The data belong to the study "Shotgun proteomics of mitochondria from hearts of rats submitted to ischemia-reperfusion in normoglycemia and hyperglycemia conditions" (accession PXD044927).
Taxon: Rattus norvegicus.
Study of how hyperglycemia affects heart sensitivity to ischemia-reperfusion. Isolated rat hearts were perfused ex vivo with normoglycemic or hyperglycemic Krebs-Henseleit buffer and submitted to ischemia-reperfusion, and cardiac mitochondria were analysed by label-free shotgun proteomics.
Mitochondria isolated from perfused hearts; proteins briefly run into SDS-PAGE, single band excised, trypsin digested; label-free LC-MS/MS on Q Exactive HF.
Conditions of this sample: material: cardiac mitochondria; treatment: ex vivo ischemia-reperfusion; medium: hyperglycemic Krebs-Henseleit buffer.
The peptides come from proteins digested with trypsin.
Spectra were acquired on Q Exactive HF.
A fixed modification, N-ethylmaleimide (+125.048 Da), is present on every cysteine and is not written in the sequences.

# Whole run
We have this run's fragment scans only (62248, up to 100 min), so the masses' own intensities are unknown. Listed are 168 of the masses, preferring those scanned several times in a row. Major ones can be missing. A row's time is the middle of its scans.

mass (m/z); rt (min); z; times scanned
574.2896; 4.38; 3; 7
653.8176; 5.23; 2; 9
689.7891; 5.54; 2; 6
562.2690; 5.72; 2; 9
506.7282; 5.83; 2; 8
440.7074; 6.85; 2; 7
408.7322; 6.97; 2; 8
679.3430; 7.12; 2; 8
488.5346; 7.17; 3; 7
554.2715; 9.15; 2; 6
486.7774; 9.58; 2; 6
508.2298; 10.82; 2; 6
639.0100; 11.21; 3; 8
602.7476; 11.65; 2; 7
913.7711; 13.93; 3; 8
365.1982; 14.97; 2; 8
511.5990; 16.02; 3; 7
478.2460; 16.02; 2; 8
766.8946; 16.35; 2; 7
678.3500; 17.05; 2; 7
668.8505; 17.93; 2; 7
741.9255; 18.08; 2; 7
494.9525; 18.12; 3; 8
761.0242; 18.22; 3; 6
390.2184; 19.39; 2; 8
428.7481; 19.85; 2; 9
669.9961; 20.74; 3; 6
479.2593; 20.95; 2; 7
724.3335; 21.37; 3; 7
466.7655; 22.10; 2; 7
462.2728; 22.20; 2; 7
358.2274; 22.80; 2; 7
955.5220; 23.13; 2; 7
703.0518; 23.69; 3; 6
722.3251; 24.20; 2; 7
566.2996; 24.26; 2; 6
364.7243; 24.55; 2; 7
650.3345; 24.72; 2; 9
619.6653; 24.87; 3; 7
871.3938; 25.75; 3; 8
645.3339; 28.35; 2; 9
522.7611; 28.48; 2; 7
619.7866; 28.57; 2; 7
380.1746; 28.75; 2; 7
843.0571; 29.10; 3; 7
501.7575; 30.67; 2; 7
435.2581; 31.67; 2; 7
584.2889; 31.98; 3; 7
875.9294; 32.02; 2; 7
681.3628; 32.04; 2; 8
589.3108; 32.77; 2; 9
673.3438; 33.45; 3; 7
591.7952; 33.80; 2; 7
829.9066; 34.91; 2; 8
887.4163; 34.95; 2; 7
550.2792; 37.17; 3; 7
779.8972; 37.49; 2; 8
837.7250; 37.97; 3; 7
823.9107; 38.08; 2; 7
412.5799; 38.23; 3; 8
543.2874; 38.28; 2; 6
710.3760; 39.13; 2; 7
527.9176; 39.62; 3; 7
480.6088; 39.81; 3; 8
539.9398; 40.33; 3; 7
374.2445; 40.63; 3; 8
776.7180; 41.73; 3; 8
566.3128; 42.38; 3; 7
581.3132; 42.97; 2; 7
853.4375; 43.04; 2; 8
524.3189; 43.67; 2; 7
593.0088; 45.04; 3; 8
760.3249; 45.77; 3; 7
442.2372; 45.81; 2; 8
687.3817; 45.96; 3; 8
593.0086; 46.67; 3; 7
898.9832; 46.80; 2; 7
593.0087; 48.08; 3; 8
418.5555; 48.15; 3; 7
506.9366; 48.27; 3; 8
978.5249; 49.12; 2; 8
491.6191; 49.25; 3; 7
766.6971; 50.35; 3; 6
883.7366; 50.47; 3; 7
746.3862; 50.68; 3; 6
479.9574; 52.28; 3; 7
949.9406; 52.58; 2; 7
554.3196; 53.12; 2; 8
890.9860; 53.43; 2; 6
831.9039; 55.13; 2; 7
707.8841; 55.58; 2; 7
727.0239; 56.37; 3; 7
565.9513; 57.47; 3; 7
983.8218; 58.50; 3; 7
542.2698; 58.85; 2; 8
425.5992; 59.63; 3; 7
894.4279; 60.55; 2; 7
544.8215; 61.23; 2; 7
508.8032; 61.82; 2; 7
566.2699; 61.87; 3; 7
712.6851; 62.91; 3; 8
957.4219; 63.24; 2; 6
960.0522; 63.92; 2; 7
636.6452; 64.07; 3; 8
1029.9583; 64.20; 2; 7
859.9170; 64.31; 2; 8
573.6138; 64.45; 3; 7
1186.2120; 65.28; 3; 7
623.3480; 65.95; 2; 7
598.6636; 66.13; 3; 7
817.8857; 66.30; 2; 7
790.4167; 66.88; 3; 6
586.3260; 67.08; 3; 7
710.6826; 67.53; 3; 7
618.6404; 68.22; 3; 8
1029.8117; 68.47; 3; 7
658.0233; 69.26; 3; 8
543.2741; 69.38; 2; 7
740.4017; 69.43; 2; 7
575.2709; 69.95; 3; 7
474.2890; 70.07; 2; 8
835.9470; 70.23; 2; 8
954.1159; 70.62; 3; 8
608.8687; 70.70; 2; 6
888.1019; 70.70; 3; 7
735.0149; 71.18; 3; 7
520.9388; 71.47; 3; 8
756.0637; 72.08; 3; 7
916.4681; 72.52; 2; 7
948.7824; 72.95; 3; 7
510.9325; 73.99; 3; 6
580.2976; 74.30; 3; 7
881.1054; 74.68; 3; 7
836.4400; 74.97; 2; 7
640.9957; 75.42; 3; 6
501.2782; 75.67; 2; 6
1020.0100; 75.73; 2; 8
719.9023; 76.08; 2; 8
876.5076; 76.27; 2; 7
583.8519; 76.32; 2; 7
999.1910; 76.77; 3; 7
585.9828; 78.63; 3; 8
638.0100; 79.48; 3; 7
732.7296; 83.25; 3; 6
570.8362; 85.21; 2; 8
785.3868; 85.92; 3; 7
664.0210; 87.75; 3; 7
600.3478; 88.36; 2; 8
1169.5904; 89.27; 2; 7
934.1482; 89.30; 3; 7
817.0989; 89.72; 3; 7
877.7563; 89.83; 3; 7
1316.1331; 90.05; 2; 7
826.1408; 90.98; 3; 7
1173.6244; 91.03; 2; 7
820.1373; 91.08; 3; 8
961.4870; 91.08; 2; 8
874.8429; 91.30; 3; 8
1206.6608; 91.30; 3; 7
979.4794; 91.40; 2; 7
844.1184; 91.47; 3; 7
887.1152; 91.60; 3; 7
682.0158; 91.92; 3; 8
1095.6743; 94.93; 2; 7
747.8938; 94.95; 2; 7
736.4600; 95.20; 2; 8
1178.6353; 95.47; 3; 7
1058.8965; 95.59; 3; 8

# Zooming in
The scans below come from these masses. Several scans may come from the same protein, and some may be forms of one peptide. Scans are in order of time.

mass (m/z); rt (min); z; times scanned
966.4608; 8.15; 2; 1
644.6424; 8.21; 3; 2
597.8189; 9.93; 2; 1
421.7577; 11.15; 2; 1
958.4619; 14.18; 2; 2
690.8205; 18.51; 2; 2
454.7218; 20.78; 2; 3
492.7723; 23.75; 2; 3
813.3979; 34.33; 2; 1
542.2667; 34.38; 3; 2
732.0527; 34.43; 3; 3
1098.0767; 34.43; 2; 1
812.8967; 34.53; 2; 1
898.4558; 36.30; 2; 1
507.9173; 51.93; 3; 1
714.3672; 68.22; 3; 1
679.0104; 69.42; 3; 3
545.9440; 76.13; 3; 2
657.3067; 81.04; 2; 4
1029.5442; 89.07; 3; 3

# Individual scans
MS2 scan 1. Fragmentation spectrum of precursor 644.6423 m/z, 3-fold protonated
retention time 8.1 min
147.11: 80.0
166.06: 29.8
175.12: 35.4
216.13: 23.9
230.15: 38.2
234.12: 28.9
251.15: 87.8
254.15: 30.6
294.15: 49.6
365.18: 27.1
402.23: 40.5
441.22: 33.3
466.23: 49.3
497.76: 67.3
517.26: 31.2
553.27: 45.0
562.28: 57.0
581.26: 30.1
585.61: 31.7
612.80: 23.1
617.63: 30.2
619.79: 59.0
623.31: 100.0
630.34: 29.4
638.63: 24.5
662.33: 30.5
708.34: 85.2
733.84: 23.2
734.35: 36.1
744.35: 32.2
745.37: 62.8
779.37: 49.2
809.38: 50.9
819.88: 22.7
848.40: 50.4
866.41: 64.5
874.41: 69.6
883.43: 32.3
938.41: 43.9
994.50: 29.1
Top candidate: LHERGDASKEDIDTAM[+15.9949]K - confident
Source protein: Hydroxyacyl-coenzyme A dehydrogenase, mitochondrial (Hadh, Q9WVK7)
Assignments:
| m/z | ion |
|---|---|
| 147.11 | y_1 |
| 294.15 | y_2 |
| 365.18 | y_3 |
| 466.23 | y_4 |
| 581.26 | y_5 |
| 809.38 | y_7 |
| 938.41 | y_8 |
| 612.80 | y_11^2 |
| 251.15 | b_2 |
| 708.34 | b_6 |
| 779.37 | b_7 |
| 866.41 | b_8 |
| 994.50 | b_9 |
| 497.76 | b_9^2 |
| 562.28 | b_10^2 |
| 619.79 | b_11^2 |
| 733.84 | b_13^2 |
| 819.88 | b_15^2 |
| 230.15 | y_2-64 |
| 402.23 | y_4-64 |
| 517.26 | y_5-64 |
| 630.34 | y_6-64 |
| 745.37 | y_7-64 |
| 874.41 | y_8-64 |
| 848.40 | b_8-18 |
| 553.27 | b_10-18^2 |
| 623.31 | precursor-64^3 |
| 638.63 | precursor-18^3 |
| 216.13 | internal SK |
| 734.35 | b_13^2 M+1 |

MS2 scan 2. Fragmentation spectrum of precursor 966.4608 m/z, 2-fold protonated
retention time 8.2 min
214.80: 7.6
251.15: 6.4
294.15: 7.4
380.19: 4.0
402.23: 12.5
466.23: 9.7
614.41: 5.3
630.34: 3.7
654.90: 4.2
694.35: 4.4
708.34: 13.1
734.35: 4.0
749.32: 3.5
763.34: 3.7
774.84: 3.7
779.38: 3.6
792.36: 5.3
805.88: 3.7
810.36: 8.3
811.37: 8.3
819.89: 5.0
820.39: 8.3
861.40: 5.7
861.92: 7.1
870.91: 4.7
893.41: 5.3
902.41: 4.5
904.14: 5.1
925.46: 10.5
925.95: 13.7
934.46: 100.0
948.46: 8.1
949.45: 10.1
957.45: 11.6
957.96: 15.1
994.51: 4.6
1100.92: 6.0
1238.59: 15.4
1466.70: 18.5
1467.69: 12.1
Same neutral mass as scan 1, at another charge and at about the same time. Recurring here: scan 1's b_2, b_6, b_7, b_9, b_15^2, y_2 and y_4.
Top candidate: LHERGDASKEDIDTAM[+15.9949]K - confident
Source protein: Hydroxyacyl-coenzyme A dehydrogenase, mitochondrial (Hadh, Q9WVK7)
Assignments:
| m/z | ion |
|---|---|
| 294.15 | y_2 |
| 466.23 | y_4 |
| 694.35 | y_6 |
| 251.15 | b_2 |
| 380.19 | b_3 |
| 708.34 | b_6 |
| 779.38 | b_7 |
| 994.51 | b_9 |
| 1238.59 | b_11 |
| 1466.70 | b_13 |
| 819.89 | b_15^2 |
| 893.41 | b_16^2 |
| 402.23 | y_4-64 |
| 792.36 | y_7-17 |
| 811.37 | b_15-17^2 |
| 934.46 | precursor-64^2 |
| 957.45 | precursor-18^2 |
| 957.96 | precursor-17^2 |
| 820.39 | b_15^2 M+1 |

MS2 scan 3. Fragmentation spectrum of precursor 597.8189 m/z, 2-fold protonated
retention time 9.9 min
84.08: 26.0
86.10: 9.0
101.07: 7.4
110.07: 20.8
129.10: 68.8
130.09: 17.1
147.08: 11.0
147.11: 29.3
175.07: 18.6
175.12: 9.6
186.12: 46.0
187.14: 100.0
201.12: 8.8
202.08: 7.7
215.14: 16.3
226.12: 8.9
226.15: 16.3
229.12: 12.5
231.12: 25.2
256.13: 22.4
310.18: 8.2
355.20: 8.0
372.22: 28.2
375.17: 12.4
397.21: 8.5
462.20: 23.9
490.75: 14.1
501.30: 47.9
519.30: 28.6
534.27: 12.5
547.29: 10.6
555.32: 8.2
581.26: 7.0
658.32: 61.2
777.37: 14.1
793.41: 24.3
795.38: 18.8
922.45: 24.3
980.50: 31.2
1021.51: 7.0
Top candidate: TLGKHPVSCK - confident
Source protein: Hydroxyacyl-coenzyme A dehydrogenase, mitochondrial (Hadh, Q9WVK7)
Assignments:
| m/z | ion |
|---|---|
| 147.11 | y_1 |
| 375.17 | y_2 |
| 462.20 | y_3 |
| 658.32 | y_5 |
| 795.38 | y_6 |
| 980.50 | y_8 |
| 490.75 | y_8^2 |
| 547.29 | y_9^2 |
| 215.14 | b_2 |
| 129.10 | y_1-18 |
| 130.09 | y_1-17 |
| 777.37 | y_6-18 |
| 519.30 | b_5-18 |
| 187.14 | a_2 |
| 186.12 | internal GK |
| 84.08 | imm. K-17 |
| 86.10 | imm. L/I |
| 110.07 | imm. H |

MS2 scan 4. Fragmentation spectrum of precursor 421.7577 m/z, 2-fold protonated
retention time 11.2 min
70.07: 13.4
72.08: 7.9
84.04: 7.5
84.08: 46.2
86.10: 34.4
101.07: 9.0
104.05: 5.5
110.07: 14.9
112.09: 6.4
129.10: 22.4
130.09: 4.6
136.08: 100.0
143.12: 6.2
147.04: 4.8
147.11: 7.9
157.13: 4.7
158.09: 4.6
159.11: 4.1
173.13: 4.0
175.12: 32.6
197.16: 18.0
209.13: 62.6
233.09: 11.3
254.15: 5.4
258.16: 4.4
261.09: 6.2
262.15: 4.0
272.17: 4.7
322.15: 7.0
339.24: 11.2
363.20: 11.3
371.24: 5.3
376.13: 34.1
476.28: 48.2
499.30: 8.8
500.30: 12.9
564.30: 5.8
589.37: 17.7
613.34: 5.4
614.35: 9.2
Top candidate: VATVSLPR - doubtful
Source protein: Trypsin (P00761, Sus scrofa), a common contaminant, if the peptide is right
Assignments:
| m/z | ion |
|---|---|
| 175.12 | y_1 |
| 272.17 | y_2 |
| 158.09 | y_1-17 |
| 254.15 | b_3-18 |
| 143.12 | a_2 |
| 70.07 | imm. P |
| 72.08 | imm. V |
| 86.10 | imm. L/I |
| 112.09 | imm. R-17 |

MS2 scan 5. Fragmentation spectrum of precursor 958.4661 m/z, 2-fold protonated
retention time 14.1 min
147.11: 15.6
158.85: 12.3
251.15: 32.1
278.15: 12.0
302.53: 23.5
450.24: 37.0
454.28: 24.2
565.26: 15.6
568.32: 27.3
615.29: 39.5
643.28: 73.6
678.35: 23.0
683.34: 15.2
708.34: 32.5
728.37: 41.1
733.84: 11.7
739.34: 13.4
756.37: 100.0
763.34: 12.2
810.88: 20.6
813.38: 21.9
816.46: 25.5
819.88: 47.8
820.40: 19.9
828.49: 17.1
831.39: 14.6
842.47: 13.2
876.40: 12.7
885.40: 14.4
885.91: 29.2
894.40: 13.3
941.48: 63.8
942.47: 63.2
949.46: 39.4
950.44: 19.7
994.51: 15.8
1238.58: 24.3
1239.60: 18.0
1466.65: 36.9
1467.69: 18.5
Against scan 1, this peptide measures about 15.99 Da lighter. Recurring here: that scan's b_2, b_6, b_9, b_13^2, b_15^2 and y_1. Shifted by that mass: that scan's y_2 to 278.15, y_4 to 450.24, y_5 to 565.26.
Top candidate: LHERGDASKEDIDTAMK - confident
Source protein: Hydroxyacyl-coenzyme A dehydrogenase, mitochondrial (Hadh, Q9WVK7)
Assignments:
| m/z | ion |
|---|---|
| 147.11 | y_1 |
| 278.15 | y_2 |
| 450.24 | y_4 |
| 565.26 | y_5 |
| 678.35 | y_6 |
| 251.15 | b_2 |
| 708.34 | b_6 |
| 994.51 | b_9 |
| 1238.58 | b_11 |
| 733.84 | b_13^2 |
| 819.88 | b_15^2 |
| 885.40 | b_16^2 |
| 810.88 | b_15-18^2 |
| 876.40 | b_16-18^2 |
| 949.46 | precursor-18^2 |
| 885.91 | b_16^2 M+1 |

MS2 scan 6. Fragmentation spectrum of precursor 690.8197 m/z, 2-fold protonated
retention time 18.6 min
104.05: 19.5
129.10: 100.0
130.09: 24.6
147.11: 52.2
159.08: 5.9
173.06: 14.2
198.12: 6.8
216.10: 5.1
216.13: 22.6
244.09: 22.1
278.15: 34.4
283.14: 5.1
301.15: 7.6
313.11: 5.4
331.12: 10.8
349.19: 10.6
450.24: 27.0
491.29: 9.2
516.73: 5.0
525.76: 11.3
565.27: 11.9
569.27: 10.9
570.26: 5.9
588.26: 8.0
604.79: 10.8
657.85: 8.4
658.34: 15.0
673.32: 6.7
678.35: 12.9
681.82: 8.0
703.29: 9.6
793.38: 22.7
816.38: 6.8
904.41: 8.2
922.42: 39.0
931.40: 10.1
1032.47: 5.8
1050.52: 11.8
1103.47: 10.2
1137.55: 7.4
Compared with scan 5, this peptide measures about 535.29 Da lighter. The peaks in common include scan 5's y_1, y_2, y_4, y_5 and y_6. Shifted by that mass: scan 5's b_11 to 703.29 (b_7 here).
Top candidate: GDASKEDIDTAMK - confident
Source protein: Hydroxyacyl-coenzyme A dehydrogenase, mitochondrial (Hadh, Q9WVK7)
Assignments:
| m/z | ion |
|---|---|
| 147.11 | y_1 |
| 278.15 | y_2 |
| 349.19 | y_3 |
| 450.24 | y_4 |
| 565.27 | y_5 |
| 678.35 | y_6 |
| 793.38 | y_7 |
| 922.42 | y_8 |
| 1050.52 | y_9 |
| 525.76 | y_9^2 |
| 1137.55 | y_10 |
| 569.27 | y_10^2 |
| 604.79 | y_11^2 |
| 173.06 | b_2 |
| 244.09 | b_3 |
| 331.12 | b_4 |
| 588.26 | b_6 |
| 703.29 | b_7 |
| 816.38 | b_8 |
| 931.40 | b_9 |
| 516.73 | b_10^2 |
| 1103.47 | b_11 |
| 129.10 | y_1-18 |
| 130.09 | y_1-17 |
| 904.41 | y_8-18 |
| 313.11 | b_4-18 |
| 570.26 | b_6-18 |
| 216.10 | a_3 |
| 681.82 | precursor-18^2 |
| 159.08 | internal AS |
| 198.12 | internal SK-18 |
| 216.13 | internal SK |
| 104.05 | imm. M |

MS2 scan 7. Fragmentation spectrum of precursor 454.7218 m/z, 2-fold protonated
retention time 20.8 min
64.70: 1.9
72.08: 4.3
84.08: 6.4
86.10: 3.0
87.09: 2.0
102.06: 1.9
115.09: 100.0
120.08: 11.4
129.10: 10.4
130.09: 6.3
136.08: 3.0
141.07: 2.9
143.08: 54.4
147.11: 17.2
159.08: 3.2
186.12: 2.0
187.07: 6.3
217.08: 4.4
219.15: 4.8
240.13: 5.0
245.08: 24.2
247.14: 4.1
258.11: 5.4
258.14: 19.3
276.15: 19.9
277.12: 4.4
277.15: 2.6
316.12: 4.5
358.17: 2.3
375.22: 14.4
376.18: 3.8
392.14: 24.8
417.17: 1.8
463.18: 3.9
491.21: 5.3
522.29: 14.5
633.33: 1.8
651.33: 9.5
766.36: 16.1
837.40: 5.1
Top candidate: AADEFVEK - confident
Source protein: Hydroxyacyl-coenzyme A dehydrogenase, mitochondrial (Hadh, Q9WVK7)
Assignments:
| m/z | ion |
|---|---|
| 147.11 | y_1 |
| 276.15 | y_2 |
| 375.22 | y_3 |
| 522.29 | y_4 |
| 651.33 | y_5 |
| 766.36 | y_6 |
| 837.40 | y_7 |
| 143.08 | b_2 |
| 258.11 | b_3 |
| 129.10 | y_1-18 |
| 130.09 | y_1-17 |
| 258.14 | y_2-18 |
| 633.33 | y_5-18 |
| 115.09 | a_2 |
| 159.08 | internal AD-28 |
| 187.07 | internal AD |
| 217.08 | internal DE-28 |
| 219.15 | internal FV-28 |
| 245.08 | internal DE |
| 247.14 | internal FV |
| 277.12 | internal EF |
| 316.12 | internal ADE |
| 358.17 | internal EFV-18 |
| 376.18 | internal EFV |
| 392.14 | internal DEF |
| 463.18 | internal ADEF |
| 491.21 | internal DEFV |
| 72.08 | imm. V |
| 84.08 | imm. K-17 |
| 102.06 | imm. E |
| 120.08 | imm. F |

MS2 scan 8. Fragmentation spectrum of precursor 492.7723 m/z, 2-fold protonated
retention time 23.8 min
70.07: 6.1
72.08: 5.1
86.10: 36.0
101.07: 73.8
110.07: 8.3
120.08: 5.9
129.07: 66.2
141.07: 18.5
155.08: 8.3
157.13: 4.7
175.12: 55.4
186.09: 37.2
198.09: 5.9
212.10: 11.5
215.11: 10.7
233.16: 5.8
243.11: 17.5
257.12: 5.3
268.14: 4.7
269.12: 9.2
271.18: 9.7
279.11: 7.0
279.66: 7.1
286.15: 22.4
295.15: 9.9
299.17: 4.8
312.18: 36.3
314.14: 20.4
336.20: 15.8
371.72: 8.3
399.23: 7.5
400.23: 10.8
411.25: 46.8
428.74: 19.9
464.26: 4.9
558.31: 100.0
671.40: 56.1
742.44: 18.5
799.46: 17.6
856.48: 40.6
Top candidate: not identified

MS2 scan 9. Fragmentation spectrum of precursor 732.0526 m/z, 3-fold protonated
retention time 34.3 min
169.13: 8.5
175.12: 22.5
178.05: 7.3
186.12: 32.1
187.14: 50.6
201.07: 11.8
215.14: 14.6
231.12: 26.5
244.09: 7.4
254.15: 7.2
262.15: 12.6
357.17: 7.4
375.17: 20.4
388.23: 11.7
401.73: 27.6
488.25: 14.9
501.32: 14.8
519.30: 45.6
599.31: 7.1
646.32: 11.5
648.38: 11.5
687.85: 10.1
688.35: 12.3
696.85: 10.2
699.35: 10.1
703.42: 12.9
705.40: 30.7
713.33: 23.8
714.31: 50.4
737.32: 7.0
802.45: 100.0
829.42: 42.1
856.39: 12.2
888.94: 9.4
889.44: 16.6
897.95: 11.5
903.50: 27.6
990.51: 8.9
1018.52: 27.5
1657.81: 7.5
Top candidate: TLGKHPVSCKDTPGFIVNR - confident
Source protein: Hydroxyacyl-coenzyme A dehydrogenase, mitochondrial (Hadh, Q9WVK7)
Assignments:
| m/z | ion |
|---|---|
| 175.12 | y_1 |
| 388.23 | y_3 |
| 501.32 | y_4 |
| 648.38 | y_5 |
| 705.40 | y_6 |
| 802.45 | y_7 |
| 401.73 | y_7^2 |
| 903.50 | y_8 |
| 1018.52 | y_9 |
| 687.85 | y_11^2 |
| 829.42 | y_14^2 |
| 897.95 | y_15^2 |
| 990.51 | y_17^2 |
| 215.14 | b_2 |
| 646.32 | b_11^2 |
| 696.85 | b_12^2 |
| 888.94 | y_15-18^2 |
| 889.44 | y_15-17^2 |
| 254.15 | b_3-18 |
| 519.30 | b_5-18 |
| 187.14 | a_2 |
| 186.12 | internal GK |
| 688.35 | y_11^2 M+1 |

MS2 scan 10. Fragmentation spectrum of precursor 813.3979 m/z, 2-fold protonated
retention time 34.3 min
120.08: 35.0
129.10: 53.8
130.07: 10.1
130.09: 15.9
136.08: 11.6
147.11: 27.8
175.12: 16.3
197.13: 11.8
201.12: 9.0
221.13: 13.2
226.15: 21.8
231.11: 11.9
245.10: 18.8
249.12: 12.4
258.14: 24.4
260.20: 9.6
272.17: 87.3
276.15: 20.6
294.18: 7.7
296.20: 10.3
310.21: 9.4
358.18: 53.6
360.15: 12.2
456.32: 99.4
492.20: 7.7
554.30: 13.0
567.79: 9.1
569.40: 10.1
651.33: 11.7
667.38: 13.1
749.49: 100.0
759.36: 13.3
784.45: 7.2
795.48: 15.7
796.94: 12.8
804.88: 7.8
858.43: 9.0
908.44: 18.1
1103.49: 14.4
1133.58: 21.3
Top candidate: FTENPKAADEFVEK via the M+1 peak - confident
Source protein: Hydroxyacyl-coenzyme A dehydrogenase, mitochondrial (Hadh, Q9WVK7)
Assignments:
| m/z | ion |
|---|---|
| 147.11 | y_1 |
| 276.15 | y_2 |
| 651.33 | y_5 |
| 908.44 | y_8 |
| 1133.58 | y_10 |
| 249.12 | b_2 |
| 492.20 | b_4 |
| 1103.49 | b_10 |
| 129.10 | y_1-18 |
| 130.09 | y_1-17 |
| 258.14 | y_2-18 |
| 231.11 | b_2-18 |
| 360.15 | b_3-18 |
| 221.13 | a_2 |
| 120.08 | imm. F |

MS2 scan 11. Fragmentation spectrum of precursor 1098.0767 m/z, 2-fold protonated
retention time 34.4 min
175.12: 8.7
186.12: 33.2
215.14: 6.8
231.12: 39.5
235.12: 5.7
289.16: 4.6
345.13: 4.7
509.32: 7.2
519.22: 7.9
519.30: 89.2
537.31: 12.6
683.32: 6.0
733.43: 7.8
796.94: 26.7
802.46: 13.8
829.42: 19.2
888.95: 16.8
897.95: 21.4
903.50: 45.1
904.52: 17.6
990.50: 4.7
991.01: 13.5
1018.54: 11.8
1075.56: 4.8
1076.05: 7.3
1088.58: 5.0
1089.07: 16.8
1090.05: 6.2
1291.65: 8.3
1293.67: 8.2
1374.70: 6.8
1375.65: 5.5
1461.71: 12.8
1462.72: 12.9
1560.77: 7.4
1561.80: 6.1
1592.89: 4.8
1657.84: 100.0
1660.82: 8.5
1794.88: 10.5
Top candidate: TLGKHPVSCKDTPGFIVNR via the M+1 peak - confident
Source protein: Hydroxyacyl-coenzyme A dehydrogenase, mitochondrial (Hadh, Q9WVK7)
Assignments:
| m/z | ion |
|---|---|
| 175.12 | y_1 |
| 289.16 | y_2 |
| 802.46 | y_7 |
| 903.50 | y_8 |
| 1018.54 | y_9 |
| 1374.70 | y_11 |
| 1461.71 | y_12 |
| 1560.77 | y_13 |
| 1657.84 | y_14 |
| 829.42 | y_14^2 |
| 1794.88 | y_15 |
| 897.95 | y_15^2 |
| 990.50 | y_17^2 |
| 215.14 | b_2 |
| 537.31 | b_5 |
| 733.43 | b_7 |
| 1291.65 | b_11 |
| 888.95 | y_15-18^2 |
| 519.30 | b_5-18 |
| 1375.65 | b_12-17 |
| 509.32 | a_5 |
| 1088.58 | precursor-18^2 |
| 1089.07 | precursor-17^2 |
| 186.12 | internal GK |
| 235.12 | internal HP |
| 1462.72 | y_12 M+1 |

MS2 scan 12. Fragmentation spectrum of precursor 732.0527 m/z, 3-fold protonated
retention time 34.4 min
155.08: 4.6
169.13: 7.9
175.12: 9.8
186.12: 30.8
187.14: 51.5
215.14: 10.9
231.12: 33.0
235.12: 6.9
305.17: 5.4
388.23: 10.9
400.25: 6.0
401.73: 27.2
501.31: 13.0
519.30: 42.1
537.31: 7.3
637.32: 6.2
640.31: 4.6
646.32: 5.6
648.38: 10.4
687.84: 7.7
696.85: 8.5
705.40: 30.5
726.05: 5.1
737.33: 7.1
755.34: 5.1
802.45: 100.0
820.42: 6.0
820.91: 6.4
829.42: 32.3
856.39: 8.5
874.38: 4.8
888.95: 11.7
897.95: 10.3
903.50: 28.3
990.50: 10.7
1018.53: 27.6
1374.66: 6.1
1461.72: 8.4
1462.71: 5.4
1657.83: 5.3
The same precursor as scan 9 and at about the same time. Shared peaks include scan 9's y_7, y_7^2, y_8, y_9, y_11^2, y_14^2, y_15^2 and y_17^2.
Top candidate: TLGKHPVSCKDTPGFIVNR - confident
Source protein: Hydroxyacyl-coenzyme A dehydrogenase, mitochondrial (Hadh, Q9WVK7)
Assignments:
| m/z | ion |
|---|---|
| 175.12 | y_1 |
| 388.23 | y_3 |
| 501.31 | y_4 |
| 648.38 | y_5 |
| 705.40 | y_6 |
| 802.45 | y_7 |
| 401.73 | y_7^2 |
| 903.50 | y_8 |
| 1018.53 | y_9 |
| 1374.66 | y_11 |
| 687.84 | y_11^2 |
| 1461.72 | y_12 |
| 1657.83 | y_14 |
| 829.42 | y_14^2 |
| 897.95 | y_15^2 |
| 990.50 | y_17^2 |
| 215.14 | b_2 |
| 400.25 | b_4 |
| 537.31 | b_5 |
| 646.32 | b_11^2 |
| 696.85 | b_12^2 |
| 820.42 | y_14-18^2 |
| 820.91 | y_14-17^2 |
| 888.95 | y_15-18^2 |
| 519.30 | b_5-18 |
| 637.32 | b_11-18^2 |
| 187.14 | a_2 |
| 726.05 | precursor-18^3 |
| 155.08 | internal PG |
| 186.12 | internal GK |
| 235.12 | internal HP |
| 640.31 | internal PVSCK |
| 755.34 | internal PVSCKD |

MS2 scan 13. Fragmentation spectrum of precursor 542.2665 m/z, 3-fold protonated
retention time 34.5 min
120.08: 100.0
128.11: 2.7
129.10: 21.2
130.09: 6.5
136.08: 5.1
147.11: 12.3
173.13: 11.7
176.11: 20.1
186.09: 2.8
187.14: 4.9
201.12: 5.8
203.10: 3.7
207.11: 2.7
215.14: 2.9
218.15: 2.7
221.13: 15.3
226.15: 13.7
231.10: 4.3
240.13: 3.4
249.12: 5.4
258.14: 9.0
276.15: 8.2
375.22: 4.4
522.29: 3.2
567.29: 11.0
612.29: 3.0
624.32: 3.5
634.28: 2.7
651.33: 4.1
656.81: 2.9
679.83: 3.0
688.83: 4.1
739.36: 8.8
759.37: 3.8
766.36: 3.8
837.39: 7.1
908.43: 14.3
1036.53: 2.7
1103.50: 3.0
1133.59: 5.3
Against scan 7, this peptide measures about 716.35 Da heavier. Shared peaks include scan 7's y_1, y_2, y_3, y_4, y_5, y_6 and y_7.
Top candidate: FTENPKAADEFVEK - confident
Source protein: Hydroxyacyl-coenzyme A dehydrogenase, mitochondrial (Hadh, Q9WVK7)
Assignments:
| m/z | ion |
|---|---|
| 147.11 | y_1 |
| 276.15 | y_2 |
| 375.22 | y_3 |
| 522.29 | y_4 |
| 651.33 | y_5 |
| 766.36 | y_6 |
| 837.39 | y_7 |
| 908.43 | y_8 |
| 1036.53 | y_9 |
| 567.29 | y_10^2 |
| 624.32 | y_11^2 |
| 688.83 | y_12^2 |
| 739.36 | y_13^2 |
| 249.12 | b_2 |
| 1103.50 | b_10 |
| 129.10 | y_1-18 |
| 130.09 | y_1-17 |
| 258.14 | y_2-18 |
| 679.83 | y_12-18^2 |
| 221.13 | a_2 |
| 203.10 | internal TE-28 |
| 226.15 | internal PK |
| 231.10 | internal TE |
| 612.29 | internal PKAADE |
| 120.08 | imm. F |

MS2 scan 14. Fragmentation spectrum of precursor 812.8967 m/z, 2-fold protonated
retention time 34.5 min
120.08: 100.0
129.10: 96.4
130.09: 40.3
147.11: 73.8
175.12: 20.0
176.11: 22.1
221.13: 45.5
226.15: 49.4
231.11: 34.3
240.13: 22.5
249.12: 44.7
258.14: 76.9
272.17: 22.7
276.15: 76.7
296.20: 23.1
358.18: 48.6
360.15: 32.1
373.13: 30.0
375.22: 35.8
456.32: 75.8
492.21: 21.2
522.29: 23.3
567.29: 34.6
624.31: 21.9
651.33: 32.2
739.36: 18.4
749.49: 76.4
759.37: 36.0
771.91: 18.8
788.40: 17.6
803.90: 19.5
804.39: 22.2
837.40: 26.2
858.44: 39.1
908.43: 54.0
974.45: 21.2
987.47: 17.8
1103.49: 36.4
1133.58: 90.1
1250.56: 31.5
The same neutral mass as scan 13, in a different charge state and at about the same time. Shared peaks include that scan's y_3, y_4, y_5, y_7, y_8, y_10^2, y_11^2 and y_13^2.
Top candidate: FTENPKAADEFVEK - confident
Source protein: Hydroxyacyl-coenzyme A dehydrogenase, mitochondrial (Hadh, Q9WVK7)
Assignments:
| m/z | ion |
|---|---|
| 147.11 | y_1 |
| 276.15 | y_2 |
| 375.22 | y_3 |
| 522.29 | y_4 |
| 651.33 | y_5 |
| 837.40 | y_7 |
| 908.43 | y_8 |
| 1133.58 | y_10 |
| 567.29 | y_10^2 |
| 624.31 | y_11^2 |
| 739.36 | y_13^2 |
| 249.12 | b_2 |
| 492.21 | b_4 |
| 788.40 | b_7 |
| 974.45 | b_9 |
| 1103.49 | b_10 |
| 1250.56 | b_11 |
| 129.10 | y_1-18 |
| 130.09 | y_1-17 |
| 258.14 | y_2-18 |
| 231.11 | b_2-18 |
| 360.15 | b_3-18 |
| 221.13 | a_2 |
| 803.90 | precursor-18^2 |
| 226.15 | internal PK |
| 120.08 | imm. F |
| 804.39 | precursor-18^2 M+1 |

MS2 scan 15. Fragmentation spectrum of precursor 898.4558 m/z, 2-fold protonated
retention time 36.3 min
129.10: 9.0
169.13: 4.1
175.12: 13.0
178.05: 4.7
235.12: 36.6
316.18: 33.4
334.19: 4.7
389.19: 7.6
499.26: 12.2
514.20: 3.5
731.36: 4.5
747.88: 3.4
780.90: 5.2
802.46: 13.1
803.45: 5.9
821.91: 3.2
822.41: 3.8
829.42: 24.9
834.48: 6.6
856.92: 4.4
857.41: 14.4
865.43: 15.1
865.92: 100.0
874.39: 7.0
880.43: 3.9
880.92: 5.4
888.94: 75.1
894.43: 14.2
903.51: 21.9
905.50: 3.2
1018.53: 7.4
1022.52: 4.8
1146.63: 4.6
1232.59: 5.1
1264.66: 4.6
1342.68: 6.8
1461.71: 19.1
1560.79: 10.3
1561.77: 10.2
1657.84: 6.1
Top candidate: HPVSCKDTPGFIVNR via the M+1 peak - confident
Source protein: Hydroxyacyl-coenzyme A dehydrogenase, mitochondrial (Hadh, Q9WVK7)
Assignments:
| m/z | ion |
|---|---|
| 175.12 | y_1 |
| 802.46 | y_7 |
| 903.51 | y_8 |
| 1018.53 | y_9 |
| 1146.63 | y_10 |
| 1461.71 | y_12 |
| 731.36 | y_12^2 |
| 1560.79 | y_13 |
| 780.90 | y_13^2 |
| 1657.84 | y_14 |
| 829.42 | y_14^2 |
| 235.12 | b_2 |
| 334.19 | b_3 |
| 316.18 | b_3-18 |
| 874.39 | b_7-18 |
| 888.94 | precursor-18^2 |

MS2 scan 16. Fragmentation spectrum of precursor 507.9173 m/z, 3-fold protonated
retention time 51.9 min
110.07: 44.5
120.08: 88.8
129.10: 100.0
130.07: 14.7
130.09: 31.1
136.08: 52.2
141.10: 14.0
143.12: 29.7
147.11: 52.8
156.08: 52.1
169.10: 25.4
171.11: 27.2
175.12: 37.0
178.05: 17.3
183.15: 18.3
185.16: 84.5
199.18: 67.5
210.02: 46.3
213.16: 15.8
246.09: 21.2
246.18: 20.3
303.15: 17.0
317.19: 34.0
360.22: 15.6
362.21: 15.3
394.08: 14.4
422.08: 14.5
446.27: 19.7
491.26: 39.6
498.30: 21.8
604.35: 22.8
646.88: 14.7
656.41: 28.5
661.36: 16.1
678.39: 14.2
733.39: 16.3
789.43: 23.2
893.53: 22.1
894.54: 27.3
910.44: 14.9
Top candidate: ESNPALGIDCLHK - tentative
Source protein: T-complex protein 1 subunit epsilon (Cct5, Q68FQ0), if the peptide is right
Assignments:
| m/z | ion |
|---|---|
| 147.11 | y_1 |
| 910.44 | y_7 |
| 129.10 | y_1-18 |
| 130.09 | y_1-17 |
| 110.07 | imm. H |
Likely also present: LLRDYQELMNVK (3+, m/z 507.94): y_2 246.18, y_3 360.22, y_4 491.26, b_4 498.30, y_5 604.35, b_5 661.36, y_6 733.39, b_6 789.43

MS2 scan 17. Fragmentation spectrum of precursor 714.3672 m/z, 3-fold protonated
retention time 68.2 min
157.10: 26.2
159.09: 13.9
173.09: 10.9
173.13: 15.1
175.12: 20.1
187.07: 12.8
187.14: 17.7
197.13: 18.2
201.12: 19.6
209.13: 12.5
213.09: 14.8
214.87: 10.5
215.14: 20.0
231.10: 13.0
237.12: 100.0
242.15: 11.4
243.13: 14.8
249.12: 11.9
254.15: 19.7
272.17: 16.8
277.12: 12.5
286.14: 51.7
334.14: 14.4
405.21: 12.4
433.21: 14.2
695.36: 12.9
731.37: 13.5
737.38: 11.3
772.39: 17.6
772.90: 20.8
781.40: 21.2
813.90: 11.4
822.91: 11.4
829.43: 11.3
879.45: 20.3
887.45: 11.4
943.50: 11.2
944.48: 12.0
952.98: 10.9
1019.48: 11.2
Top candidate: VGEFSGANKEKLEATITEFA - fairly confident
Source protein: Thioredoxin (Txn, P11232)
Assignments:
| m/z | ion |
|---|---|
| 237.12 | y_2 |
| 157.10 | b_2 |
| 286.14 | b_3 |
| 433.21 | b_4 |
| 1019.48 | b_10 |
| 695.36 | b_13^2 |
| 781.40 | b_15^2 |
| 952.98 | b_18^2 |
| 772.39 | b_15-18^2 |
| 829.43 | b_16-17^2 |
| 879.45 | b_17-18^2 |
| 944.48 | b_18-17^2 |
| 405.21 | a_4 |
| 173.09 | internal AT |
| 187.07 | internal GE |
| 187.14 | internal TI-28 |
| 197.13 | internal TI-18 |
| 213.09 | internal TE-18 |
| 215.14 | internal TI |
| 231.10 | internal TE |
| 243.13 | internal LE |
| 249.12 | internal EF-28 |
| 277.12 | internal EF |
| 334.14 | internal GEF |
| 772.90 | b_15-18^2 M+1 |

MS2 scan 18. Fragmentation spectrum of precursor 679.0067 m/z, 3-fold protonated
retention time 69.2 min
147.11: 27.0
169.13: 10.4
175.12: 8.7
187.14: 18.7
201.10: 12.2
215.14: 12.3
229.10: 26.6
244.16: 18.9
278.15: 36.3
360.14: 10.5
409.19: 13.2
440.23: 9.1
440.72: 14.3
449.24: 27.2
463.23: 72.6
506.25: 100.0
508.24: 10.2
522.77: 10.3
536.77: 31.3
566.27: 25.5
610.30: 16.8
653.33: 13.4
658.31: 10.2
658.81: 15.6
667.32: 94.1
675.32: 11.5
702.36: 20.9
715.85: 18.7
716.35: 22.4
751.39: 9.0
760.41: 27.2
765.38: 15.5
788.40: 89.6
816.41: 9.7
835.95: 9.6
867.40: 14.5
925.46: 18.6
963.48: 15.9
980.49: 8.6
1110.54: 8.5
Top candidate: QDRFAGLHFFNPVPMMK - confident
Source protein: Hydroxyacyl-coenzyme A dehydrogenase, mitochondrial (Hadh, Q9WVK7)
Assignments:
| m/z | ion |
|---|---|
| 147.11 | y_1 |
| 278.15 | y_2 |
| 409.19 | y_3 |
| 506.25 | y_4 |
| 702.36 | y_6 |
| 816.41 | y_7 |
| 963.48 | y_8 |
| 1110.54 | y_9 |
| 675.32 | b_6 |
| 788.40 | b_7 |
| 925.46 | b_8 |
| 463.23 | b_8^2 |
| 536.77 | b_9^2 |
| 610.30 | b_10^2 |
| 667.32 | b_11^2 |
| 715.85 | b_12^2 |
| 765.38 | b_13^2 |
| 658.31 | b_11-18^2 |
| 658.81 | b_11-17^2 |
| 760.41 | a_7 |
| 201.10 | internal PM-28 |
| 229.10 | internal PM |
| 360.14 | internal PMM |
| 716.35 | b_12^2 M+1 |

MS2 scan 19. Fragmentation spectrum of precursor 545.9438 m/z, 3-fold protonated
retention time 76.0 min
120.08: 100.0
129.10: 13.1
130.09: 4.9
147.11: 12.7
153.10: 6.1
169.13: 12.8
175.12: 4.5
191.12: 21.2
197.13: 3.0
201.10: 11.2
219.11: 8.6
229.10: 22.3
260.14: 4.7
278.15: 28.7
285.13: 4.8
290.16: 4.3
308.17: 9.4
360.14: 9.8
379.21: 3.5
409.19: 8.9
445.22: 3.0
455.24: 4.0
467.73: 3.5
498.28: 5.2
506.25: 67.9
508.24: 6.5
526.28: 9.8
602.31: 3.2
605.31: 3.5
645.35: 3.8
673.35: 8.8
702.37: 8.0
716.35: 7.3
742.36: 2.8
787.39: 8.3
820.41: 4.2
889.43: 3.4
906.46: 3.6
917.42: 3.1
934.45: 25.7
Against scan 18, this peptide measures about 399.19 Da lighter. Shared peaks include that scan's y_1, y_2, y_3, y_4 and y_6. Moved by the same mass, divided by the ion's charge: that scan's b_8 to 526.28 (b_5 here), b_11^2 to 467.73 (b_8^2 here).
Top candidate: FAGLHFFNPVPMMK - confident
Source protein: Hydroxyacyl-coenzyme A dehydrogenase, mitochondrial (Hadh, Q9WVK7)
Assignments:
| m/z | ion |
|---|---|
| 147.11 | y_1 |
| 278.15 | y_2 |
| 409.19 | y_3 |
| 506.25 | y_4 |
| 605.31 | y_5 |
| 702.37 | y_6 |
| 219.11 | b_2 |
| 526.28 | b_5 |
| 673.35 | b_6 |
| 820.41 | b_7 |
| 934.45 | b_8 |
| 467.73 | b_8^2 |
| 129.10 | y_1-18 |
| 130.09 | y_1-17 |
| 260.14 | y_2-18 |
| 201.10 | b_2-18 |
| 917.42 | b_8-17 |
| 191.12 | a_2 |
| 498.28 | a_5 |
| 645.35 | a_6 |
| 906.46 | a_8 |
| 169.13 | internal PV-28 |
| 197.13 | internal PV |
| 229.10 | internal PM |
| 285.13 | internal HF |
| 308.17 | internal GLH |
| 360.14 | internal PMM |
| 379.21 | internal AGLH |
| 455.24 | internal GLHF |
| 120.08 | imm. F |

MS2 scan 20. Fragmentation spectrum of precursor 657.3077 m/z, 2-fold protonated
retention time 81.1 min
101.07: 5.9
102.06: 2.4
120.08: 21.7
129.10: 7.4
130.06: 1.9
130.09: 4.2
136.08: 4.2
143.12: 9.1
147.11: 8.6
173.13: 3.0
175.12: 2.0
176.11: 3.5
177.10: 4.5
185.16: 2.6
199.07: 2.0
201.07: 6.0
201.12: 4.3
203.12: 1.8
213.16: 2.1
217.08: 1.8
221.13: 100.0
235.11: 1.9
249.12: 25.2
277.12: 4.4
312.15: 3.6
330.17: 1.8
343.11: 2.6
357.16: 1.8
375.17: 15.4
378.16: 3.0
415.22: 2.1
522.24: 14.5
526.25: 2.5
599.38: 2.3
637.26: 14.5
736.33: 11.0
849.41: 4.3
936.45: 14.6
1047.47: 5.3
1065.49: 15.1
Top candidate: TFESLVDFCK - confident
Source protein: Hydroxyacyl-coenzyme A dehydrogenase, mitochondrial (Hadh, Q9WVK7)
Assignments:
| m/z | ion |
|---|---|
| 147.11 | y_1 |
| 375.17 | y_2 |
| 522.24 | y_3 |
| 637.26 | y_4 |
| 736.33 | y_5 |
| 849.41 | y_6 |
| 936.45 | y_7 |
| 1065.49 | y_8 |
| 249.12 | b_2 |
| 378.16 | b_3 |
| 129.10 | y_1-18 |
| 130.09 | y_1-17 |
| 357.16 | y_2-18 |
| 1047.47 | y_8-18 |
| 221.13 | a_2 |
| 173.13 | internal SL-28 |
| 185.16 | internal LV-28 |
| 199.07 | internal ES-18 |
| 201.12 | internal SL |
| 213.16 | internal LV |
| 217.08 | internal ES |
| 277.12 | internal FE |
| 312.15 | internal ESL-18 |
| 330.17 | internal ESL |
| 415.22 | internal SLVD |
| 102.06 | imm. E |
| 120.08 | imm. F |

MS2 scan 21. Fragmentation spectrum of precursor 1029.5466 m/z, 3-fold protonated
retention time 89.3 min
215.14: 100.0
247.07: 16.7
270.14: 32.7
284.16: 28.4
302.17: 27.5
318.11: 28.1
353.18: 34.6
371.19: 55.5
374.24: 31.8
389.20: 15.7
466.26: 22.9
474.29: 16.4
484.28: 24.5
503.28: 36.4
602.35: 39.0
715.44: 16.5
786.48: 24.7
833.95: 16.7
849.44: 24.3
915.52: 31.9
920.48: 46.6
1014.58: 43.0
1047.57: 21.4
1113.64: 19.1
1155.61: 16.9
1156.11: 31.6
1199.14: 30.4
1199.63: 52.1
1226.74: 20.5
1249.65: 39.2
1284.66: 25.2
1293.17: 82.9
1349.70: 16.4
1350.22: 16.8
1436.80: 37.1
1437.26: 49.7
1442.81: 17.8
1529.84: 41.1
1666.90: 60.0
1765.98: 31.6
Top candidate: TLSSLSTSTDAASVVHSTDLVVEAIVENLK - confident
Source protein: Hydroxyacyl-coenzyme A dehydrogenase, mitochondrial (Hadh, Q9WVK7)
Assignments:
| m/z | ion |
|---|---|
| 374.24 | y_3 |
| 503.28 | y_4 |
| 602.35 | y_5 |
| 915.52 | y_8 |
| 1014.58 | y_9 |
| 1113.64 | y_10 |
| 1226.74 | y_11 |
| 1442.81 | y_13 |
| 1529.84 | y_14 |
| 1666.90 | y_15 |
| 833.95 | y_15^2 |
| 1765.98 | y_16 |
| 1047.57 | y_20^2 |
| 1155.61 | y_22^2 |
| 1199.14 | y_23^2 |
| 1249.65 | y_24^2 |
| 1293.17 | y_25^2 |
| 1349.70 | y_26^2 |
| 215.14 | b_2 |
| 302.17 | b_3 |
| 389.20 | b_4 |
| 1284.66 | y_25-17^2 |
| 284.16 | b_3-18 |
| 371.19 | b_4-18 |
| 484.28 | b_5-18 |
| 1156.11 | y_22^2 M+1 |

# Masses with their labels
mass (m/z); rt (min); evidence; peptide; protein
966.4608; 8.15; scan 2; LHERGDASKEDIDTAM[+15.9949]K; Hadh
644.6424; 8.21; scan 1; LHERGDASKEDIDTAM[+15.9949]K; Hadh
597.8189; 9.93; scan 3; TLGKHPVSCK; Hadh
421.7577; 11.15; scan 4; VATVSLPR (only a guess); Trypsin (P00761) of Sus scrofa, a contaminant, if the peptide is right
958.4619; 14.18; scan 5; LHERGDASKEDIDTAMK; Hadh
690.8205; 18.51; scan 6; GDASKEDIDTAMK; Hadh
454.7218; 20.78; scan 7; AADEFVEK; Hadh
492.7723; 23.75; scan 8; no label; -
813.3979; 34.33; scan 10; FTENPKAADEFVEK via the M+1 peak; Hadh
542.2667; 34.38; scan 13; FTENPKAADEFVEK; Hadh
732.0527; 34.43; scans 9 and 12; TLGKHPVSCKDTPGFIVNR; Hadh
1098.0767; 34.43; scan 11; TLGKHPVSCKDTPGFIVNR via the M+1 peak; Hadh
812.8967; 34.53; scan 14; FTENPKAADEFVEK; Hadh
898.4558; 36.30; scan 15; HPVSCKDTPGFIVNR via the M+1 peak; Hadh
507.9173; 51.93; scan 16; ESNPALGIDCLHK (uncertain); Cct5, if the peptide is right
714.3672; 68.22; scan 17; VGEFSGANKEKLEATITEFA; Txn
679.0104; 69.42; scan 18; QDRFAGLHFFNPVPMMK; Hadh
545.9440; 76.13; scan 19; FAGLHFFNPVPMMK; Hadh
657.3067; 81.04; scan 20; TFESLVDFCK; Hadh
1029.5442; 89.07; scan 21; TLSSLSTSTDAASVVHSTDLVVEAIVENLK; Hadh

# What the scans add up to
- Scans 1, 2, 3, 5, 6, 7, 9, 10, 11, 12, 13, 14, 15, 18, 19, 20 and 21: 11 peptides of Hydroxyacyl-coenzyme A dehydrogenase, mitochondrial (Hadh, Q9WVK7). These scans cover residues 82-125, 163-179, 193-221 and 233-249 of its 314 residues.